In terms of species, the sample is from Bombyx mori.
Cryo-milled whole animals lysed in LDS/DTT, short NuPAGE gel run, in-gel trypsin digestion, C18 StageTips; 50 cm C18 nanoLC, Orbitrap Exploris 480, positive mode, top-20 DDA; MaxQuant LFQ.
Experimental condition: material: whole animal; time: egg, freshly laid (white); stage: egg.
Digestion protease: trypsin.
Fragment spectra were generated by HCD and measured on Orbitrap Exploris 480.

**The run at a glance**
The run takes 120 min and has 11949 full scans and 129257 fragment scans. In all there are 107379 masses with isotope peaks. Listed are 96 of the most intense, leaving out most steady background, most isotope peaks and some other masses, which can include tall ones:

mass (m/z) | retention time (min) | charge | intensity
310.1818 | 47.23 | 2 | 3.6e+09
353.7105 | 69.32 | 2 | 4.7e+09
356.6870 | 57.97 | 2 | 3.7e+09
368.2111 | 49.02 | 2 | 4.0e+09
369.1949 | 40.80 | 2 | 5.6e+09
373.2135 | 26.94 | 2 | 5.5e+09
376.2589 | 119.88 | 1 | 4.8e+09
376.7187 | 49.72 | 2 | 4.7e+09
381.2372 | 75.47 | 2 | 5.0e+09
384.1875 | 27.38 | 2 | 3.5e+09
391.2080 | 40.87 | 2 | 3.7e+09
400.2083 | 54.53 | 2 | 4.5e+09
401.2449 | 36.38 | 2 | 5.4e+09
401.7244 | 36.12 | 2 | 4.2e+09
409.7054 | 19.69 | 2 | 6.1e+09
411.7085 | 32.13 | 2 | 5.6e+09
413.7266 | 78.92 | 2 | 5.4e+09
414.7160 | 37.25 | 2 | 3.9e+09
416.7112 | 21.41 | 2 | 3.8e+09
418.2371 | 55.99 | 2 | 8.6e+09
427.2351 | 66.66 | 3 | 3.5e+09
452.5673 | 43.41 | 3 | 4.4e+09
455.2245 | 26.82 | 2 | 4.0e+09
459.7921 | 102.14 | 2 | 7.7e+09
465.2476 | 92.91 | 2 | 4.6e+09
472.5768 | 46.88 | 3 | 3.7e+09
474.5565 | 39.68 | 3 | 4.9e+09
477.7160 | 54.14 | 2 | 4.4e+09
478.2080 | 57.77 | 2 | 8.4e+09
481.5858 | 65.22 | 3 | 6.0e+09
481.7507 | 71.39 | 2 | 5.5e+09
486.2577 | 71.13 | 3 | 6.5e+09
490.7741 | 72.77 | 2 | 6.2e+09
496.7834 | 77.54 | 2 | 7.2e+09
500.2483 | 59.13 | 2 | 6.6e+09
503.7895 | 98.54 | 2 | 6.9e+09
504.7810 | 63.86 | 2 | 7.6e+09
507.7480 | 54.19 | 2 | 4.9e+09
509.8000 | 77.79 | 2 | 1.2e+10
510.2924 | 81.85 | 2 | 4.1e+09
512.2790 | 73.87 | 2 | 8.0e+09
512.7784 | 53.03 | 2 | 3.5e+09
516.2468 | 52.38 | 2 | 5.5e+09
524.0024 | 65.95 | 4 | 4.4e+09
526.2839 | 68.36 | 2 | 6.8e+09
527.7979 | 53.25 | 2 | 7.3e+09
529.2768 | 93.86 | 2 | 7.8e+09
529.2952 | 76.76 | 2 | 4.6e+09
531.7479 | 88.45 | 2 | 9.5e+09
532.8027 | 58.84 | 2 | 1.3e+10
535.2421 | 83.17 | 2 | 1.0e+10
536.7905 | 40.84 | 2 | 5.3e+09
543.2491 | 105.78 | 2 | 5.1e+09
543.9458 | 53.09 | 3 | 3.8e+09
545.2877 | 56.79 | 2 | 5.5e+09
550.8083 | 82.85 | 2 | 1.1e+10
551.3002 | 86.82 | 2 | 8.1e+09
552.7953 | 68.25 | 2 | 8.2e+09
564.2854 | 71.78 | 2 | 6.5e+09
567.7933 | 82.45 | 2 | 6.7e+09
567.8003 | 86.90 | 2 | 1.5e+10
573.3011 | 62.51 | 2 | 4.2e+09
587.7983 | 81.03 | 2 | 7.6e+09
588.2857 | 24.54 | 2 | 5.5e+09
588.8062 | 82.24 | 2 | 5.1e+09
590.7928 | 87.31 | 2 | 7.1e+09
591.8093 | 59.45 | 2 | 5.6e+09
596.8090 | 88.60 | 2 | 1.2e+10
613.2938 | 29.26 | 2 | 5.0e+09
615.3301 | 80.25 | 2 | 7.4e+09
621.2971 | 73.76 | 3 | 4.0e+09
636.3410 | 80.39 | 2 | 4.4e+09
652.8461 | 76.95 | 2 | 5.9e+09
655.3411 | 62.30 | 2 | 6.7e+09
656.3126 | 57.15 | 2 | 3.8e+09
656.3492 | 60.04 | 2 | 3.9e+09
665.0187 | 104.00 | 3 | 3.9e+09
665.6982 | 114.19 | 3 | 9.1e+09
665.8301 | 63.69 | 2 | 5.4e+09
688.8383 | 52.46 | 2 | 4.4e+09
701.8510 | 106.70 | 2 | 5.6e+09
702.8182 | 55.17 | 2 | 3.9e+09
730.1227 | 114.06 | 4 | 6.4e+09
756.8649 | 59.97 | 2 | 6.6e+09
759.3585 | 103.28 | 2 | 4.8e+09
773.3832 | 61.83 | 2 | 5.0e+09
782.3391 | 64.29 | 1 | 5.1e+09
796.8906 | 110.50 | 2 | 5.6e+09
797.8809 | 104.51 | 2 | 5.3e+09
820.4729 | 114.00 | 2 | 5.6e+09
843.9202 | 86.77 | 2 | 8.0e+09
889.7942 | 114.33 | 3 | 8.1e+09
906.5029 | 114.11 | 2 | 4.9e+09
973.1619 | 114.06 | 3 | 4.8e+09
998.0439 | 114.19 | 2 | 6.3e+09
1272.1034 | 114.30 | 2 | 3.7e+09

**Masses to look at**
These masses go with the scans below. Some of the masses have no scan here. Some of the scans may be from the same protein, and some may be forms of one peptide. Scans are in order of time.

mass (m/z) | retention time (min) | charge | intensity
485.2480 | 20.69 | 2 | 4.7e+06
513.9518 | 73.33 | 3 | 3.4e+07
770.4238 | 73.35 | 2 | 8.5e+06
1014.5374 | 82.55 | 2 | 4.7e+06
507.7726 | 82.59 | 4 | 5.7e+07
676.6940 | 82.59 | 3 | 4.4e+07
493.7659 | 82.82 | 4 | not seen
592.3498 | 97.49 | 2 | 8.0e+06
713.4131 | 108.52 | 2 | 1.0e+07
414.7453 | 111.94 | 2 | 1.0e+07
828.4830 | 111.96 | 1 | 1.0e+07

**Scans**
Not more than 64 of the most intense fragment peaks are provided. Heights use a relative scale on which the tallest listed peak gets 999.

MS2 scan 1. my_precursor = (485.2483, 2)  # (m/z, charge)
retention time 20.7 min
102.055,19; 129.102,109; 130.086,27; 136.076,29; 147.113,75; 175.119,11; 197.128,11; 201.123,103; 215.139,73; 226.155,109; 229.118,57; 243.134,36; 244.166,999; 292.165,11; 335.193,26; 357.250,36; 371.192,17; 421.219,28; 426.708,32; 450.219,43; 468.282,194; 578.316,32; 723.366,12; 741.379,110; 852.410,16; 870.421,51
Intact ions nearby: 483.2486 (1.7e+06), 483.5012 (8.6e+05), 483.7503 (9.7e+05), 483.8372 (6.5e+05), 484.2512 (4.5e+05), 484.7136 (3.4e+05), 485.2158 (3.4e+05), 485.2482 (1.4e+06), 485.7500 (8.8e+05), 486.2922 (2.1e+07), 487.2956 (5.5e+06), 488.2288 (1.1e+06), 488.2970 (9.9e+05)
Best candidate: VEYKDSTK
Assignment confidence: high, 99%
Protein: Vitellogenin (VG, Q27309)
Annotated peaks: y6 (741.379); y1-H2O (129.102); a2 (201.123); y1 (147.113); b2 (229.118); y7 (870.421); y4 (450.219); y5 (578.316); y7-H2O(2+) (426.708); immonium Y (136.076); y1-NH3 (130.086); y3 (335.193); immonium E (102.055); y6(2+) (371.192); y7-H2O (852.410); y6-H2O (723.366)

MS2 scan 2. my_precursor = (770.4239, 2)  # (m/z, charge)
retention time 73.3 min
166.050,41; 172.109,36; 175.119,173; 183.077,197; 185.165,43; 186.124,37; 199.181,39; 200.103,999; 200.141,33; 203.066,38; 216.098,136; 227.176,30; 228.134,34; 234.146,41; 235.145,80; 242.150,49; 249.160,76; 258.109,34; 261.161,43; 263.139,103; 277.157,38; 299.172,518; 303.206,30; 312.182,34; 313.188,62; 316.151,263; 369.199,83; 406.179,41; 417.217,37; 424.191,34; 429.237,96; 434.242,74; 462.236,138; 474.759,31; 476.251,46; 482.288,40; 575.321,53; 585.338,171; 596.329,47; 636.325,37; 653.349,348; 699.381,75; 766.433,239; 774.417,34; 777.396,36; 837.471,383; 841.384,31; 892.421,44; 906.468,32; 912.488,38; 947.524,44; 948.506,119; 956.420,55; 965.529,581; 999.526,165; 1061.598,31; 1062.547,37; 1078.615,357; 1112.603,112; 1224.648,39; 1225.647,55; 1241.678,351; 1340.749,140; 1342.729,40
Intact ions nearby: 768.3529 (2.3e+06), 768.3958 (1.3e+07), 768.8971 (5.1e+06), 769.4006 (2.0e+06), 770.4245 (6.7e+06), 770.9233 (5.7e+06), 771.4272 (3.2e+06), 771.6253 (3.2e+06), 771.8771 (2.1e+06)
Best candidate: AQVYIQAIGNLGHR
Assignment confidence: high, 99%
Protein: Vitellogenin (VG, Q27309)
Annotated peaks: b2 (200.103); y9 (965.529); b3 (299.172); y8 (837.471); y10 (1078.615); y11 (1241.678); y6 (653.349); y7 (766.433); b2-NH3 (183.077); y1 (175.119); y12 (1340.749); b4 (462.236); y9-NH3 (948.506); internal VY (263.139); y3 (369.199); internal VY-CO (235.145); internal YI-CO (249.160); a4 (434.242); internal IQA (313.188); y11-NH3 13C (1225.647); b5 (575.321); internal IQ (242.150); y5 (596.329); internal YIQA (476.251); y4 (482.288); y11-NH3 (1224.648); internal YI (277.157); y6-NH3 (636.325); a2 (172.109); b7 (774.417); internal QV (228.134); y2 (312.182); internal QV-CO (200.141); y9-NH3(2+) (474.759)

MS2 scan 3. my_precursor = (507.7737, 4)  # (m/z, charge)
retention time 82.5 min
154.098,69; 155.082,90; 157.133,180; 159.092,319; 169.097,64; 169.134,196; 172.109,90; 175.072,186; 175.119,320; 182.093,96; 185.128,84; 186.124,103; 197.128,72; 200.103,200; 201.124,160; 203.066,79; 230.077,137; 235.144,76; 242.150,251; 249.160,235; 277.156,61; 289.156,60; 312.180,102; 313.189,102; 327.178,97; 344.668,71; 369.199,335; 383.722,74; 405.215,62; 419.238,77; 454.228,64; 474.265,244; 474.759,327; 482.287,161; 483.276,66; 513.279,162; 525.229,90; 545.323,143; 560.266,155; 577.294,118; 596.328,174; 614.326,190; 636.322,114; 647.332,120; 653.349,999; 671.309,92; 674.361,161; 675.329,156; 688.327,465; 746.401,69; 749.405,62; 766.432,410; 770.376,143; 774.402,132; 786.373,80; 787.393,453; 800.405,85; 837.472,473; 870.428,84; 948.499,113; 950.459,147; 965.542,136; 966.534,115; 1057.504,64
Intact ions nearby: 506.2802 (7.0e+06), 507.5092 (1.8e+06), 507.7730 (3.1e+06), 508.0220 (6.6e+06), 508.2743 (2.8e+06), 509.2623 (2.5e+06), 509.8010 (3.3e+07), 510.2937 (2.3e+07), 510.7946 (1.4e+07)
Compared with scan 2, the neutral mass is about 488.23 Da heavier. Recurring here: scan 2's y1, y2, y3, y4, y5, y6, y7 and y8. Shifted by that mass: scan 2's b2 to 688.327 (b6 here), b3 to 787.393 (b7 here), b4 to 950.459 (b8 here).
Best candidate: DSTK(cam)AQVYIQAIGNLGHR
Assignment confidence: medium, 70%
Protein: Vitellogenin (VG, Q27309), if the peptide is right
Annotated peaks: y6 (653.349); y8 (837.472); b6 (688.327); b7 (787.393); y7 (766.432); y3 (369.199); y9-NH3(2+) (474.759); y1 (175.119); internal IQ (242.150); internal YI-CO (249.160); internal AQ (200.103); a2 (175.072); internal AI-CO (157.133); y5 (596.328); y4 (482.287); b5 (560.266); b8 (950.459); b7-NH3 (770.376); y6-NH3 (636.322); y9-NH3 (948.499); internal IQA (313.189); y2 (312.180); y6(2+) (327.178); b6-NH3 (671.309); internal AQ-CO (172.109); internal AI (185.128); b2 (203.066); y8(2+) (419.238); y7(2+) (383.722); b6(2+) (344.668); internal YIQ (405.215); y7-NH3 (749.405); internal YI (277.156)

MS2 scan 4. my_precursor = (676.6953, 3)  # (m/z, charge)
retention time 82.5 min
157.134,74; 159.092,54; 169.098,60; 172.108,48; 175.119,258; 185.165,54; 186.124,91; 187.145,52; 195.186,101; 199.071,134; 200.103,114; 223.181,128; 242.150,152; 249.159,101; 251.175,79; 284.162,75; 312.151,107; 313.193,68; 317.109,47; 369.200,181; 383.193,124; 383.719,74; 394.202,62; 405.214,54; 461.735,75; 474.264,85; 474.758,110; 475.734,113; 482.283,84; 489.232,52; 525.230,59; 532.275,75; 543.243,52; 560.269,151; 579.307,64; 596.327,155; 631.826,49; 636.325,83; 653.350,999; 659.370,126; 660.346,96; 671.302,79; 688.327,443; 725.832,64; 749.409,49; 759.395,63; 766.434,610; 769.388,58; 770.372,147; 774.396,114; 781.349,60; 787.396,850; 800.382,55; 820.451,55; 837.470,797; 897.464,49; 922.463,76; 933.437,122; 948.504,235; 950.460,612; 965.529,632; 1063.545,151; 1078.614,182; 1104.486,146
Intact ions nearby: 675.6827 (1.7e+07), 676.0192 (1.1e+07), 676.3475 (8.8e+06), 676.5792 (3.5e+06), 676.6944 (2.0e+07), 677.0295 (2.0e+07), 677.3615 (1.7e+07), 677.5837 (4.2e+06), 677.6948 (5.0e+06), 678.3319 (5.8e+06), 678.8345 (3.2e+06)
Relative to scan 2, this peptide measures about 488.23 Da heavier. Shared peaks include that scan's y3, y4, y5, y6, y7, y8, y9 and y10. Shifted by that mass: scan 2's b2 to 688.327 (b6 here), b3 to 787.396 (b7 here), b4 to 950.460 (b8 here), b5 to 1063.545 (b9 here).
Best candidate: DSTK(cam)AQVYIQAIGNLGHR
Assignment confidence: low, 60%
Other contenders: (cam)-DSTKAQVYIQAIGNLGHR - very low, 5%; D(cam)STKAQVYIQAIGNLGHR - very low, 5%
These differ only in where the modification sits.
Protein: Vitellogenin (VG, Q27309), if the peptide is right
Annotated peaks, assuming the first: y6 (653.350); b7 (787.396); y8 (837.470); y9 (965.529); b8 (950.460); y7 (766.434); b6 (688.327); y1 (175.119); y9-NH3 (948.504); y10 (1078.614); y3 (369.200); y5 (596.327); internal IQ (242.150); b5 (560.269); b9 (1063.545); b7-NH3 (770.372); b8-NH3 (933.437); internal AQ (200.103); b8(2+) (475.734); y9-NH3(2+) (474.758); y4 (482.283); y6-NH3 (636.325); b6-NH3 (671.302); a8 (922.463); b9(2+) (532.275); y7(2+) (383.719); y5-NH3 (579.307); b7(2+) (394.202); b7-H2O (769.388); y8-NH3 (820.451); internal YIQ (405.214); b4 (489.232); b5-NH3 (543.243); y7-NH3 (749.409); b11(2+) (631.826); internal AQ-CO (172.108)

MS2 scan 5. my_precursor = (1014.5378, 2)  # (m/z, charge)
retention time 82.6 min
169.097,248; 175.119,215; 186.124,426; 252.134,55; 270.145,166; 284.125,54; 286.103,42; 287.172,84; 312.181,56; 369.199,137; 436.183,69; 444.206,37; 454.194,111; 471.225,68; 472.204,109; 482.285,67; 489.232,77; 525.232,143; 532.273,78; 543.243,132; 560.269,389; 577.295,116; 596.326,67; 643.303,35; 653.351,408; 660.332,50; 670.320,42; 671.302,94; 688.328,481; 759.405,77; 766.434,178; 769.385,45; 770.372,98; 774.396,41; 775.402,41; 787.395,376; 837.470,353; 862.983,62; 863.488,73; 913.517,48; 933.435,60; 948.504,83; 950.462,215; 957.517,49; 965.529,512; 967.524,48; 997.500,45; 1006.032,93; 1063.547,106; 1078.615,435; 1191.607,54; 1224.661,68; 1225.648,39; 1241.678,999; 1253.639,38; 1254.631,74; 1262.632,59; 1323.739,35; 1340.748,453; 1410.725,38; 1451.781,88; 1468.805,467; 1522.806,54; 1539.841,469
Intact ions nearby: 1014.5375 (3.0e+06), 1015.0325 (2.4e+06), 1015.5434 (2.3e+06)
Relative to scan 2, this peptide measures about 488.23 Da heavier. Shared peaks include that scan's y5, y6, y7, y8, y9, y10, y11 and y12. Moved by the same mass: that scan's b2 to 688.328 (b6 here), b3 to 787.395 (b7 here), b4 to 950.462 (b8 here), b5 to 1063.547 (b9 here), b7 to 1262.632 (b11 here).
Best candidate: DSTK(cam)AQVYIQAIGNLGHR
Assignment confidence: medium, 75%
Protein: Vitellogenin (VG, Q27309), if the peptide is right
Annotated peaks: y11 (1241.678); y9 (965.529); b6 (688.328); y14 (1539.841); y13 (1468.805); y12 (1340.748); y10 (1078.615); y6 (653.351); b5 (560.269); b7 (787.395); y8 (837.470); b8 (950.462); y1 (175.119); y7 (766.434); y3 (369.199); b5-NH3 (543.243); b4-NH3 (472.204); b9 (1063.547); b7-NH3 (770.372); b6-NH3 (671.302); precursor-NH3(2+) (1006.032); y13-NH3 (1451.781); internal TK(cam) (287.172); y9-NH3 (948.504); b9(2+) (532.273); a7 (759.405); b4 (489.232); y15(2+) 13C (863.488); b4-H2O (471.225); y11-NH3 (1224.661); y4 (482.285); y5 (596.326); y15(2+) (862.983); b8-NH3 (933.435); b11 (1262.632); y2 (312.181); y14-NH3 (1522.806); b10 (1191.607); a6 (660.332); b7-H2O (769.385); b6-H2O (670.320); b3-H2O (286.103)

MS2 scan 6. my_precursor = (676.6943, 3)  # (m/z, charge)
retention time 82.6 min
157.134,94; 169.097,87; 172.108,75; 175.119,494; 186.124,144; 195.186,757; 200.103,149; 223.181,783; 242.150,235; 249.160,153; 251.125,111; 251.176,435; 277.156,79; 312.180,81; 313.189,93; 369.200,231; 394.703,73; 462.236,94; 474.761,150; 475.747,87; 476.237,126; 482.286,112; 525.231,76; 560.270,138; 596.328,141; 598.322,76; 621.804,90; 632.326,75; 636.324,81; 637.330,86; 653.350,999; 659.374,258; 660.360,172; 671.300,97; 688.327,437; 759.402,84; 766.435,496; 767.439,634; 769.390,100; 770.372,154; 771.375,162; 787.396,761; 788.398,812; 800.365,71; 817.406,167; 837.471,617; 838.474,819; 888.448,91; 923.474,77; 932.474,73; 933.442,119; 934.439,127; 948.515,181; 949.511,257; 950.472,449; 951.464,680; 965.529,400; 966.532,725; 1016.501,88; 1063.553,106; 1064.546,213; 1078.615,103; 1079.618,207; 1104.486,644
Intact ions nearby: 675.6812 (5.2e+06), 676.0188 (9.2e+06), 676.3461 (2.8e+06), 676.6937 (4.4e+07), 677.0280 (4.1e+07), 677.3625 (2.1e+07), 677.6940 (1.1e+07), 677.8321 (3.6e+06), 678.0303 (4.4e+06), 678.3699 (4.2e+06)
Relative to scan 2, this peptide measures about 488.23 Da heavier. Recurring here: scan 2's y3, y4, y5, y6, y7, y8, y9 and y10. Moved by the same mass: scan 2's b2 to 688.327 (b6 here), b3 to 787.396 (b7 here), b5 to 1063.553 (b9 here).
Best candidate: DSTK(cam)AQVYIQAIGNLGHR
Assignment confidence: low, 60%
Other contenders: (cam)-DSTKAQVYIQAIGNLGHR - very low, 5%; D(cam)STKAQVYIQAIGNLGHR - very low, 5%
These differ only in where the modification sits.
Protein: Vitellogenin (VG, Q27309), if the peptide is right
Annotated peaks, assuming the first: y6 (653.350); b7 (787.396); y8 (837.471); y7 (766.435); y1 (175.119); b6 (688.327); y9 (965.529); internal AIG (242.150); y3 (369.200); b7-NH3 (770.372); y5 (596.328); b5 (560.270); b8-NH3 13C (934.439); b8-NH3 (933.442); y4 (482.286); b9 (1063.553); y10 (1078.615); b7-H2O (769.390); b6-NH3 (671.300); internal AQVY (462.236); internal IQA (313.189); a7 (759.402); y2 (312.180); y6-NH3 (636.324)

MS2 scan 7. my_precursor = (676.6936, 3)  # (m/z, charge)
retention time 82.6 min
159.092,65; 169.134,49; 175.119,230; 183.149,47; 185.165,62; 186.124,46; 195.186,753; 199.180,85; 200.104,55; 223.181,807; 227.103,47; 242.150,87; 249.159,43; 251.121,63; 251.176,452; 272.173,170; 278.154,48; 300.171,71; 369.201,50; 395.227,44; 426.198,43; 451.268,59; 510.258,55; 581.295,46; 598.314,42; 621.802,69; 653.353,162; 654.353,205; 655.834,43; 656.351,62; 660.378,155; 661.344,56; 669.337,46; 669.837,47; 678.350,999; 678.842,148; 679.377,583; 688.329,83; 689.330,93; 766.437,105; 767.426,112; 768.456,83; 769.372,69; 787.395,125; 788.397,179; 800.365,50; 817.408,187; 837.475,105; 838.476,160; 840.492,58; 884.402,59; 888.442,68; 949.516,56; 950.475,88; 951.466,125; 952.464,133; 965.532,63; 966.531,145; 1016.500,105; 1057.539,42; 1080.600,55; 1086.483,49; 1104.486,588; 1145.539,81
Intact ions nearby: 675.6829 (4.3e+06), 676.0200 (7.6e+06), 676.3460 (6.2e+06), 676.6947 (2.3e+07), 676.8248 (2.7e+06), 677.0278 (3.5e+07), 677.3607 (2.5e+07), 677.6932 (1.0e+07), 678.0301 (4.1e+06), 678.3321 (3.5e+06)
Best candidate: DSTK(cam)AQVYIQAIGNLGHR
Assignment confidence: very low, 35%
Protein: Vitellogenin (VG, Q27309), if the peptide is right
Annotated peaks: y1 (175.119); y6 (653.353); b7 (787.395); y8 (837.475); y7 (766.437); b8 (950.475); b6 (688.329); y9 (965.532); y3 (369.201)

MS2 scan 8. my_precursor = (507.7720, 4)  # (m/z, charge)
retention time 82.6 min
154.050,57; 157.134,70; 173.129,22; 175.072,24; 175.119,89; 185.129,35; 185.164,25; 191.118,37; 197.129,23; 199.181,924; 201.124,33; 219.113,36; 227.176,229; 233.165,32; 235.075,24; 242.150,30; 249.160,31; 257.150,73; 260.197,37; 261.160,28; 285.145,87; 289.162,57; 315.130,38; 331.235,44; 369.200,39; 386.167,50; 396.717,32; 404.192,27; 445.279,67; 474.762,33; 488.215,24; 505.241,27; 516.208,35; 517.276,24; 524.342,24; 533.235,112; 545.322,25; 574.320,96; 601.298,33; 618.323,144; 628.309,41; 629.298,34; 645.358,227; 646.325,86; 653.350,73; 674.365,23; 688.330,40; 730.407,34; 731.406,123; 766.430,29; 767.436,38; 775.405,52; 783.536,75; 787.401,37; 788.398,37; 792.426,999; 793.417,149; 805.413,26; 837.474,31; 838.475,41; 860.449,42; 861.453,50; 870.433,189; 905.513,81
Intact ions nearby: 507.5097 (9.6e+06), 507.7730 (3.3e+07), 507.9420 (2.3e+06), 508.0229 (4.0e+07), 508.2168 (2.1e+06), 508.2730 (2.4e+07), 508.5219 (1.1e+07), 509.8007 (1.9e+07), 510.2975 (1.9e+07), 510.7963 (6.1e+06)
Best candidate: DSTK(cam)AQVYIQAIGNLGHR
Assignment confidence: very low, 20%
Other contenders: (cam)-DSTKAQVYIQAIGNLGHR - very low, 15%
These differ only in where the modification sits.
Protein: Vitellogenin (VG, Q27309), if the peptide is right
Annotated peaks, assuming the first: y1 (175.119); y6 (653.350); b6 (688.330); y3 (369.200); b7 13C (788.398); b7 (787.401); y9-NH3(2+) (474.762); y8 (837.474); y7 (766.430); a2 (175.072)

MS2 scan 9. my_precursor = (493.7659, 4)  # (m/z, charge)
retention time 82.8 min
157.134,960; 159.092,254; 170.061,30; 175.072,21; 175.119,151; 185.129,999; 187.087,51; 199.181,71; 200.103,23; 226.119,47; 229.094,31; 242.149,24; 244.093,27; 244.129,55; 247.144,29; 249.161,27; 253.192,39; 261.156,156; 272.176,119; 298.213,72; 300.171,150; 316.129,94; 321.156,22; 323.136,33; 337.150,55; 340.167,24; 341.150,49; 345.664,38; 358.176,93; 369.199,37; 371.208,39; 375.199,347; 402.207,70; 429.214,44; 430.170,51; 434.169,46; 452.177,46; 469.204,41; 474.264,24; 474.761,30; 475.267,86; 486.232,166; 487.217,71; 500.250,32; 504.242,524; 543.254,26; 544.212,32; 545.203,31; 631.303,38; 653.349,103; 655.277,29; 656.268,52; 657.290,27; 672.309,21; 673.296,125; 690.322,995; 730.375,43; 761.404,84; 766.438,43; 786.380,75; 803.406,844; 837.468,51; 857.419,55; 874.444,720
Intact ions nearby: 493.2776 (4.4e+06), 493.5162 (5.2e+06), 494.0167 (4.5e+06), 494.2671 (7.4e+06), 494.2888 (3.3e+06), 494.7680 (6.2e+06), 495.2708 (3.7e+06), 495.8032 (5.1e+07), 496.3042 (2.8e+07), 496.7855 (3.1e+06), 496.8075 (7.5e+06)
Best candidate: DSTKAQVYIQAIGNLGHR via the M+1 peak
Assignment confidence: medium, 75%
Protein: Vitellogenin (VG, Q27309), if the peptide is right
Annotated peaks: y1 (175.119); y6 (653.349); y9-NH3(2+) 13C (475.267); y8 (837.468); b7 (730.375); y7 (766.438); b6 (631.303); y3 (369.199); y9-NH3(2+) (474.761); a2 (175.072)

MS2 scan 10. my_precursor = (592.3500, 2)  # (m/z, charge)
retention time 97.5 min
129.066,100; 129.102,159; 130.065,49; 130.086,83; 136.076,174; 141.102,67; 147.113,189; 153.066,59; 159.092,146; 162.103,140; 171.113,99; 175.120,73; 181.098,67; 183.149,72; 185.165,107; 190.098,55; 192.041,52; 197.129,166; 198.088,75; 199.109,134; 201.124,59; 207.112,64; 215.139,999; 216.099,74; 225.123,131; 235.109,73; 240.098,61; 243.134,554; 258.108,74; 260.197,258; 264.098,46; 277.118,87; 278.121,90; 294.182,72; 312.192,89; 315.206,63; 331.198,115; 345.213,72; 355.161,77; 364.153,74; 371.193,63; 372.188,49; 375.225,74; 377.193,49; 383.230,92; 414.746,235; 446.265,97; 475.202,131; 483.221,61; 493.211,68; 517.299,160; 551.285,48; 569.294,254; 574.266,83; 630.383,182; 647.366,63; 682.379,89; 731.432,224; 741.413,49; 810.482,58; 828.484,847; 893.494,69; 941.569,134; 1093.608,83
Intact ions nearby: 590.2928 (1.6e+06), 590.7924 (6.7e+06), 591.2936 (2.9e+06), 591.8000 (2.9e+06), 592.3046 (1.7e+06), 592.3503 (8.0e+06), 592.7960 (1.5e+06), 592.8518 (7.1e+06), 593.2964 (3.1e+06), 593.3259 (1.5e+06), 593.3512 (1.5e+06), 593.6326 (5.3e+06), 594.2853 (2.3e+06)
Best candidate: EILPTLAADLK
Assignment confidence: high, 99%
Protein: Vitellogenin (VG, Q27309)
Annotated peaks: a2 (215.139); y8 (828.484); b2 (243.134); y2 (260.197); internal PTLAAD (569.294); y8(2+) (414.746); y7 (731.432); y1 (147.113); y6 (630.383); y5 (517.299); y1-H2O (129.102); internal PT (199.109); y9 (941.569); b2-H2O (225.123); internal PT-CO (171.113); y4 (446.265); internal PTLA (383.230); internal LPT (312.192); y1-NH3 (130.086); internal AAD (258.108); y3 (375.225); internal LPT-H2O (294.182); internal PT-H2O (181.098); internal LAAD (371.193)

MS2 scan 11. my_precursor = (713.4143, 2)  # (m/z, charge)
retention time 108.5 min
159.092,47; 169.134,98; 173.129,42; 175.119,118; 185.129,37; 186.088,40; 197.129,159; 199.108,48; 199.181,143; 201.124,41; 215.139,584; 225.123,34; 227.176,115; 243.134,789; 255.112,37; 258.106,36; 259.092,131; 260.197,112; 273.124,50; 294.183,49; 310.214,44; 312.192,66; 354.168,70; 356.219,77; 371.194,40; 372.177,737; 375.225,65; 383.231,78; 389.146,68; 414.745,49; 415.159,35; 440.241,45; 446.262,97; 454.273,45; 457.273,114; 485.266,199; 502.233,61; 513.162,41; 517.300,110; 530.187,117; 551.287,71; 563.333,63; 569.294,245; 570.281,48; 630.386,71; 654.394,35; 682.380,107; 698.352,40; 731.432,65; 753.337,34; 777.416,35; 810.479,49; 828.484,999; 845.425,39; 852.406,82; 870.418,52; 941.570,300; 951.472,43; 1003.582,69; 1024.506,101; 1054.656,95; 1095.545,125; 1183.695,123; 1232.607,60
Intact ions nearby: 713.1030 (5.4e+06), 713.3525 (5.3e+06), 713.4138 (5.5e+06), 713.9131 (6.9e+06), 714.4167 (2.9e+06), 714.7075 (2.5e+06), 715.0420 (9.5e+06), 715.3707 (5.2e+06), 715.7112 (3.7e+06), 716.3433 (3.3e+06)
Relative to scan 10, the neutral mass is about 242.13 Da heavier. Shared peaks include that scan's y3, y4, y5, y6, y7, y8, y8(2+) and y9. Shifted by that mass: that scan's b2 to 485.266 (b4 here).
Best candidate: LEEILPTLAADLK
Assignment confidence: high, 99%
Protein: Vitellogenin (VG, Q27309)
Annotated peaks: y8 (828.484); b2 (243.134); b3 (372.177); a2 (215.139); y9 (941.570); internal PTLAAD (569.294); b4 (485.266); internal IL-CO (199.181); internal EE (259.092); y11 (1183.695); internal IL (227.176); y2 (260.197); y5 (517.300); y4 (446.262); y10 (1054.656); internal PTLA (383.231); internal EIL (356.219); y6 (630.386); b3-H2O (354.168); internal LPT (312.192); y7 (731.432); y3 (375.225); y8-H2O (810.479); internal LPT-H2O (294.183); y8(2+) (414.745); internal PT (199.108); internal LAAD (371.194); internal LA (185.129); b2-H2O (225.123)

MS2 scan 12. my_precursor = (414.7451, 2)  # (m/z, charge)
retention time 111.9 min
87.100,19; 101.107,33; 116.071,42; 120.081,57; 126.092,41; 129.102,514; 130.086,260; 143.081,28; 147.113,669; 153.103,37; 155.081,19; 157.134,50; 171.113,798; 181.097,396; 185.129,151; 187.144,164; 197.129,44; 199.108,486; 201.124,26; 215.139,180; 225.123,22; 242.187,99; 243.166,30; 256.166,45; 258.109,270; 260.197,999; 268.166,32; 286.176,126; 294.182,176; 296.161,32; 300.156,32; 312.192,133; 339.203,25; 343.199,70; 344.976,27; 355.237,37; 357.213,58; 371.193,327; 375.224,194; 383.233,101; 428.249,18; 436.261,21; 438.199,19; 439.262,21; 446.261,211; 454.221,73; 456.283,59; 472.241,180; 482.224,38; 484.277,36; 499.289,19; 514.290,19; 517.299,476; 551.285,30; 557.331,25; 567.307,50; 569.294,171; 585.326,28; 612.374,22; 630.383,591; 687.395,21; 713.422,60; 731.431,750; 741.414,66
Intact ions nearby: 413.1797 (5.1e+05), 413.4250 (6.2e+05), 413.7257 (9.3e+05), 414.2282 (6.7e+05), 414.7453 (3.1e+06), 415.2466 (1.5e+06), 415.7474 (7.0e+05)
Relative to scan 10, the neutral mass is about 355.21 Da lighter. Recurring here: scan 10's y1, y2, y3, y4, y5, y6 and y7.
Best candidate: PTLAADLK
Assignment confidence: high, 99%
Protein: Vitellogenin (VG, Q27309)
Annotated peaks: y2 (260.197); a2 (171.113); y7 (731.431); y1 (147.113); y6 (630.383); y1-H2O (129.102); b2 (199.108); y5 (517.299); b2-H2O (181.097); internal LAAD (371.193); internal AAD (258.109); y1-NH3 (130.086); y4 (446.261); y3 (375.224); internal TL (215.139); b3-H2O (294.182); b6 (569.294); internal TL-CO (187.144); internal LA (185.129); b3 (312.192); internal TLA (286.176); b4 (383.233); y2-H2O (242.187); y7-H2O (713.422); y3-H2O (357.213); internal LA-CO (157.134); internal LAA (256.166); internal TL-H2O (197.129); a4 (355.237); immonium K (101.107); internal ADL (300.156); internal TLA-H2O (268.166); b6-H2O (551.285); internal AA (143.081); y6-H2O (612.374); b5-H2O (436.261); y5-H2O (499.289); y4-H2O (428.249)

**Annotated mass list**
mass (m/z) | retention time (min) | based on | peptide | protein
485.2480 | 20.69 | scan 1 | VEYKDSTK | VG
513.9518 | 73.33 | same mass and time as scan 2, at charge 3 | AQVYIQAIGNLGHR | VG
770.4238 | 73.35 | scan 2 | AQVYIQAIGNLGHR | VG
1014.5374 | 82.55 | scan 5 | DSTK(cam)AQVYIQAIGNLGHR (uncertain) | VG, if the peptide is right
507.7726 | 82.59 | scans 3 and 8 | DSTK(cam)AQVYIQAIGNLGHR (uncertain) | VG, if the peptide is right
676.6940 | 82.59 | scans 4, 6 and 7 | DSTK(cam)AQVYIQAIGNLGHR (uncertain) | VG, if the peptide is right
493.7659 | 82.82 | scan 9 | DSTKAQVYIQAIGNLGHR via the M+1 peak (uncertain) | VG, if the peptide is right
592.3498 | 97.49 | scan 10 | EILPTLAADLK | VG
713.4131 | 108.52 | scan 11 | LEEILPTLAADLK | VG
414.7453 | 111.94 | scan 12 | PTLAADLK | VG
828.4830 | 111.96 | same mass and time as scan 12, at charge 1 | PTLAADLK | VG

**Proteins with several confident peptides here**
- Scans 1, 2, 10, 11 and 12: 5 peptides of Vitellogenin (VG, Q27309). These scans cover residues 611-623 and 626-647 of its 1782 residues. Scans 3, 4, 5, 6, 7, 8 and 9 may belong here too.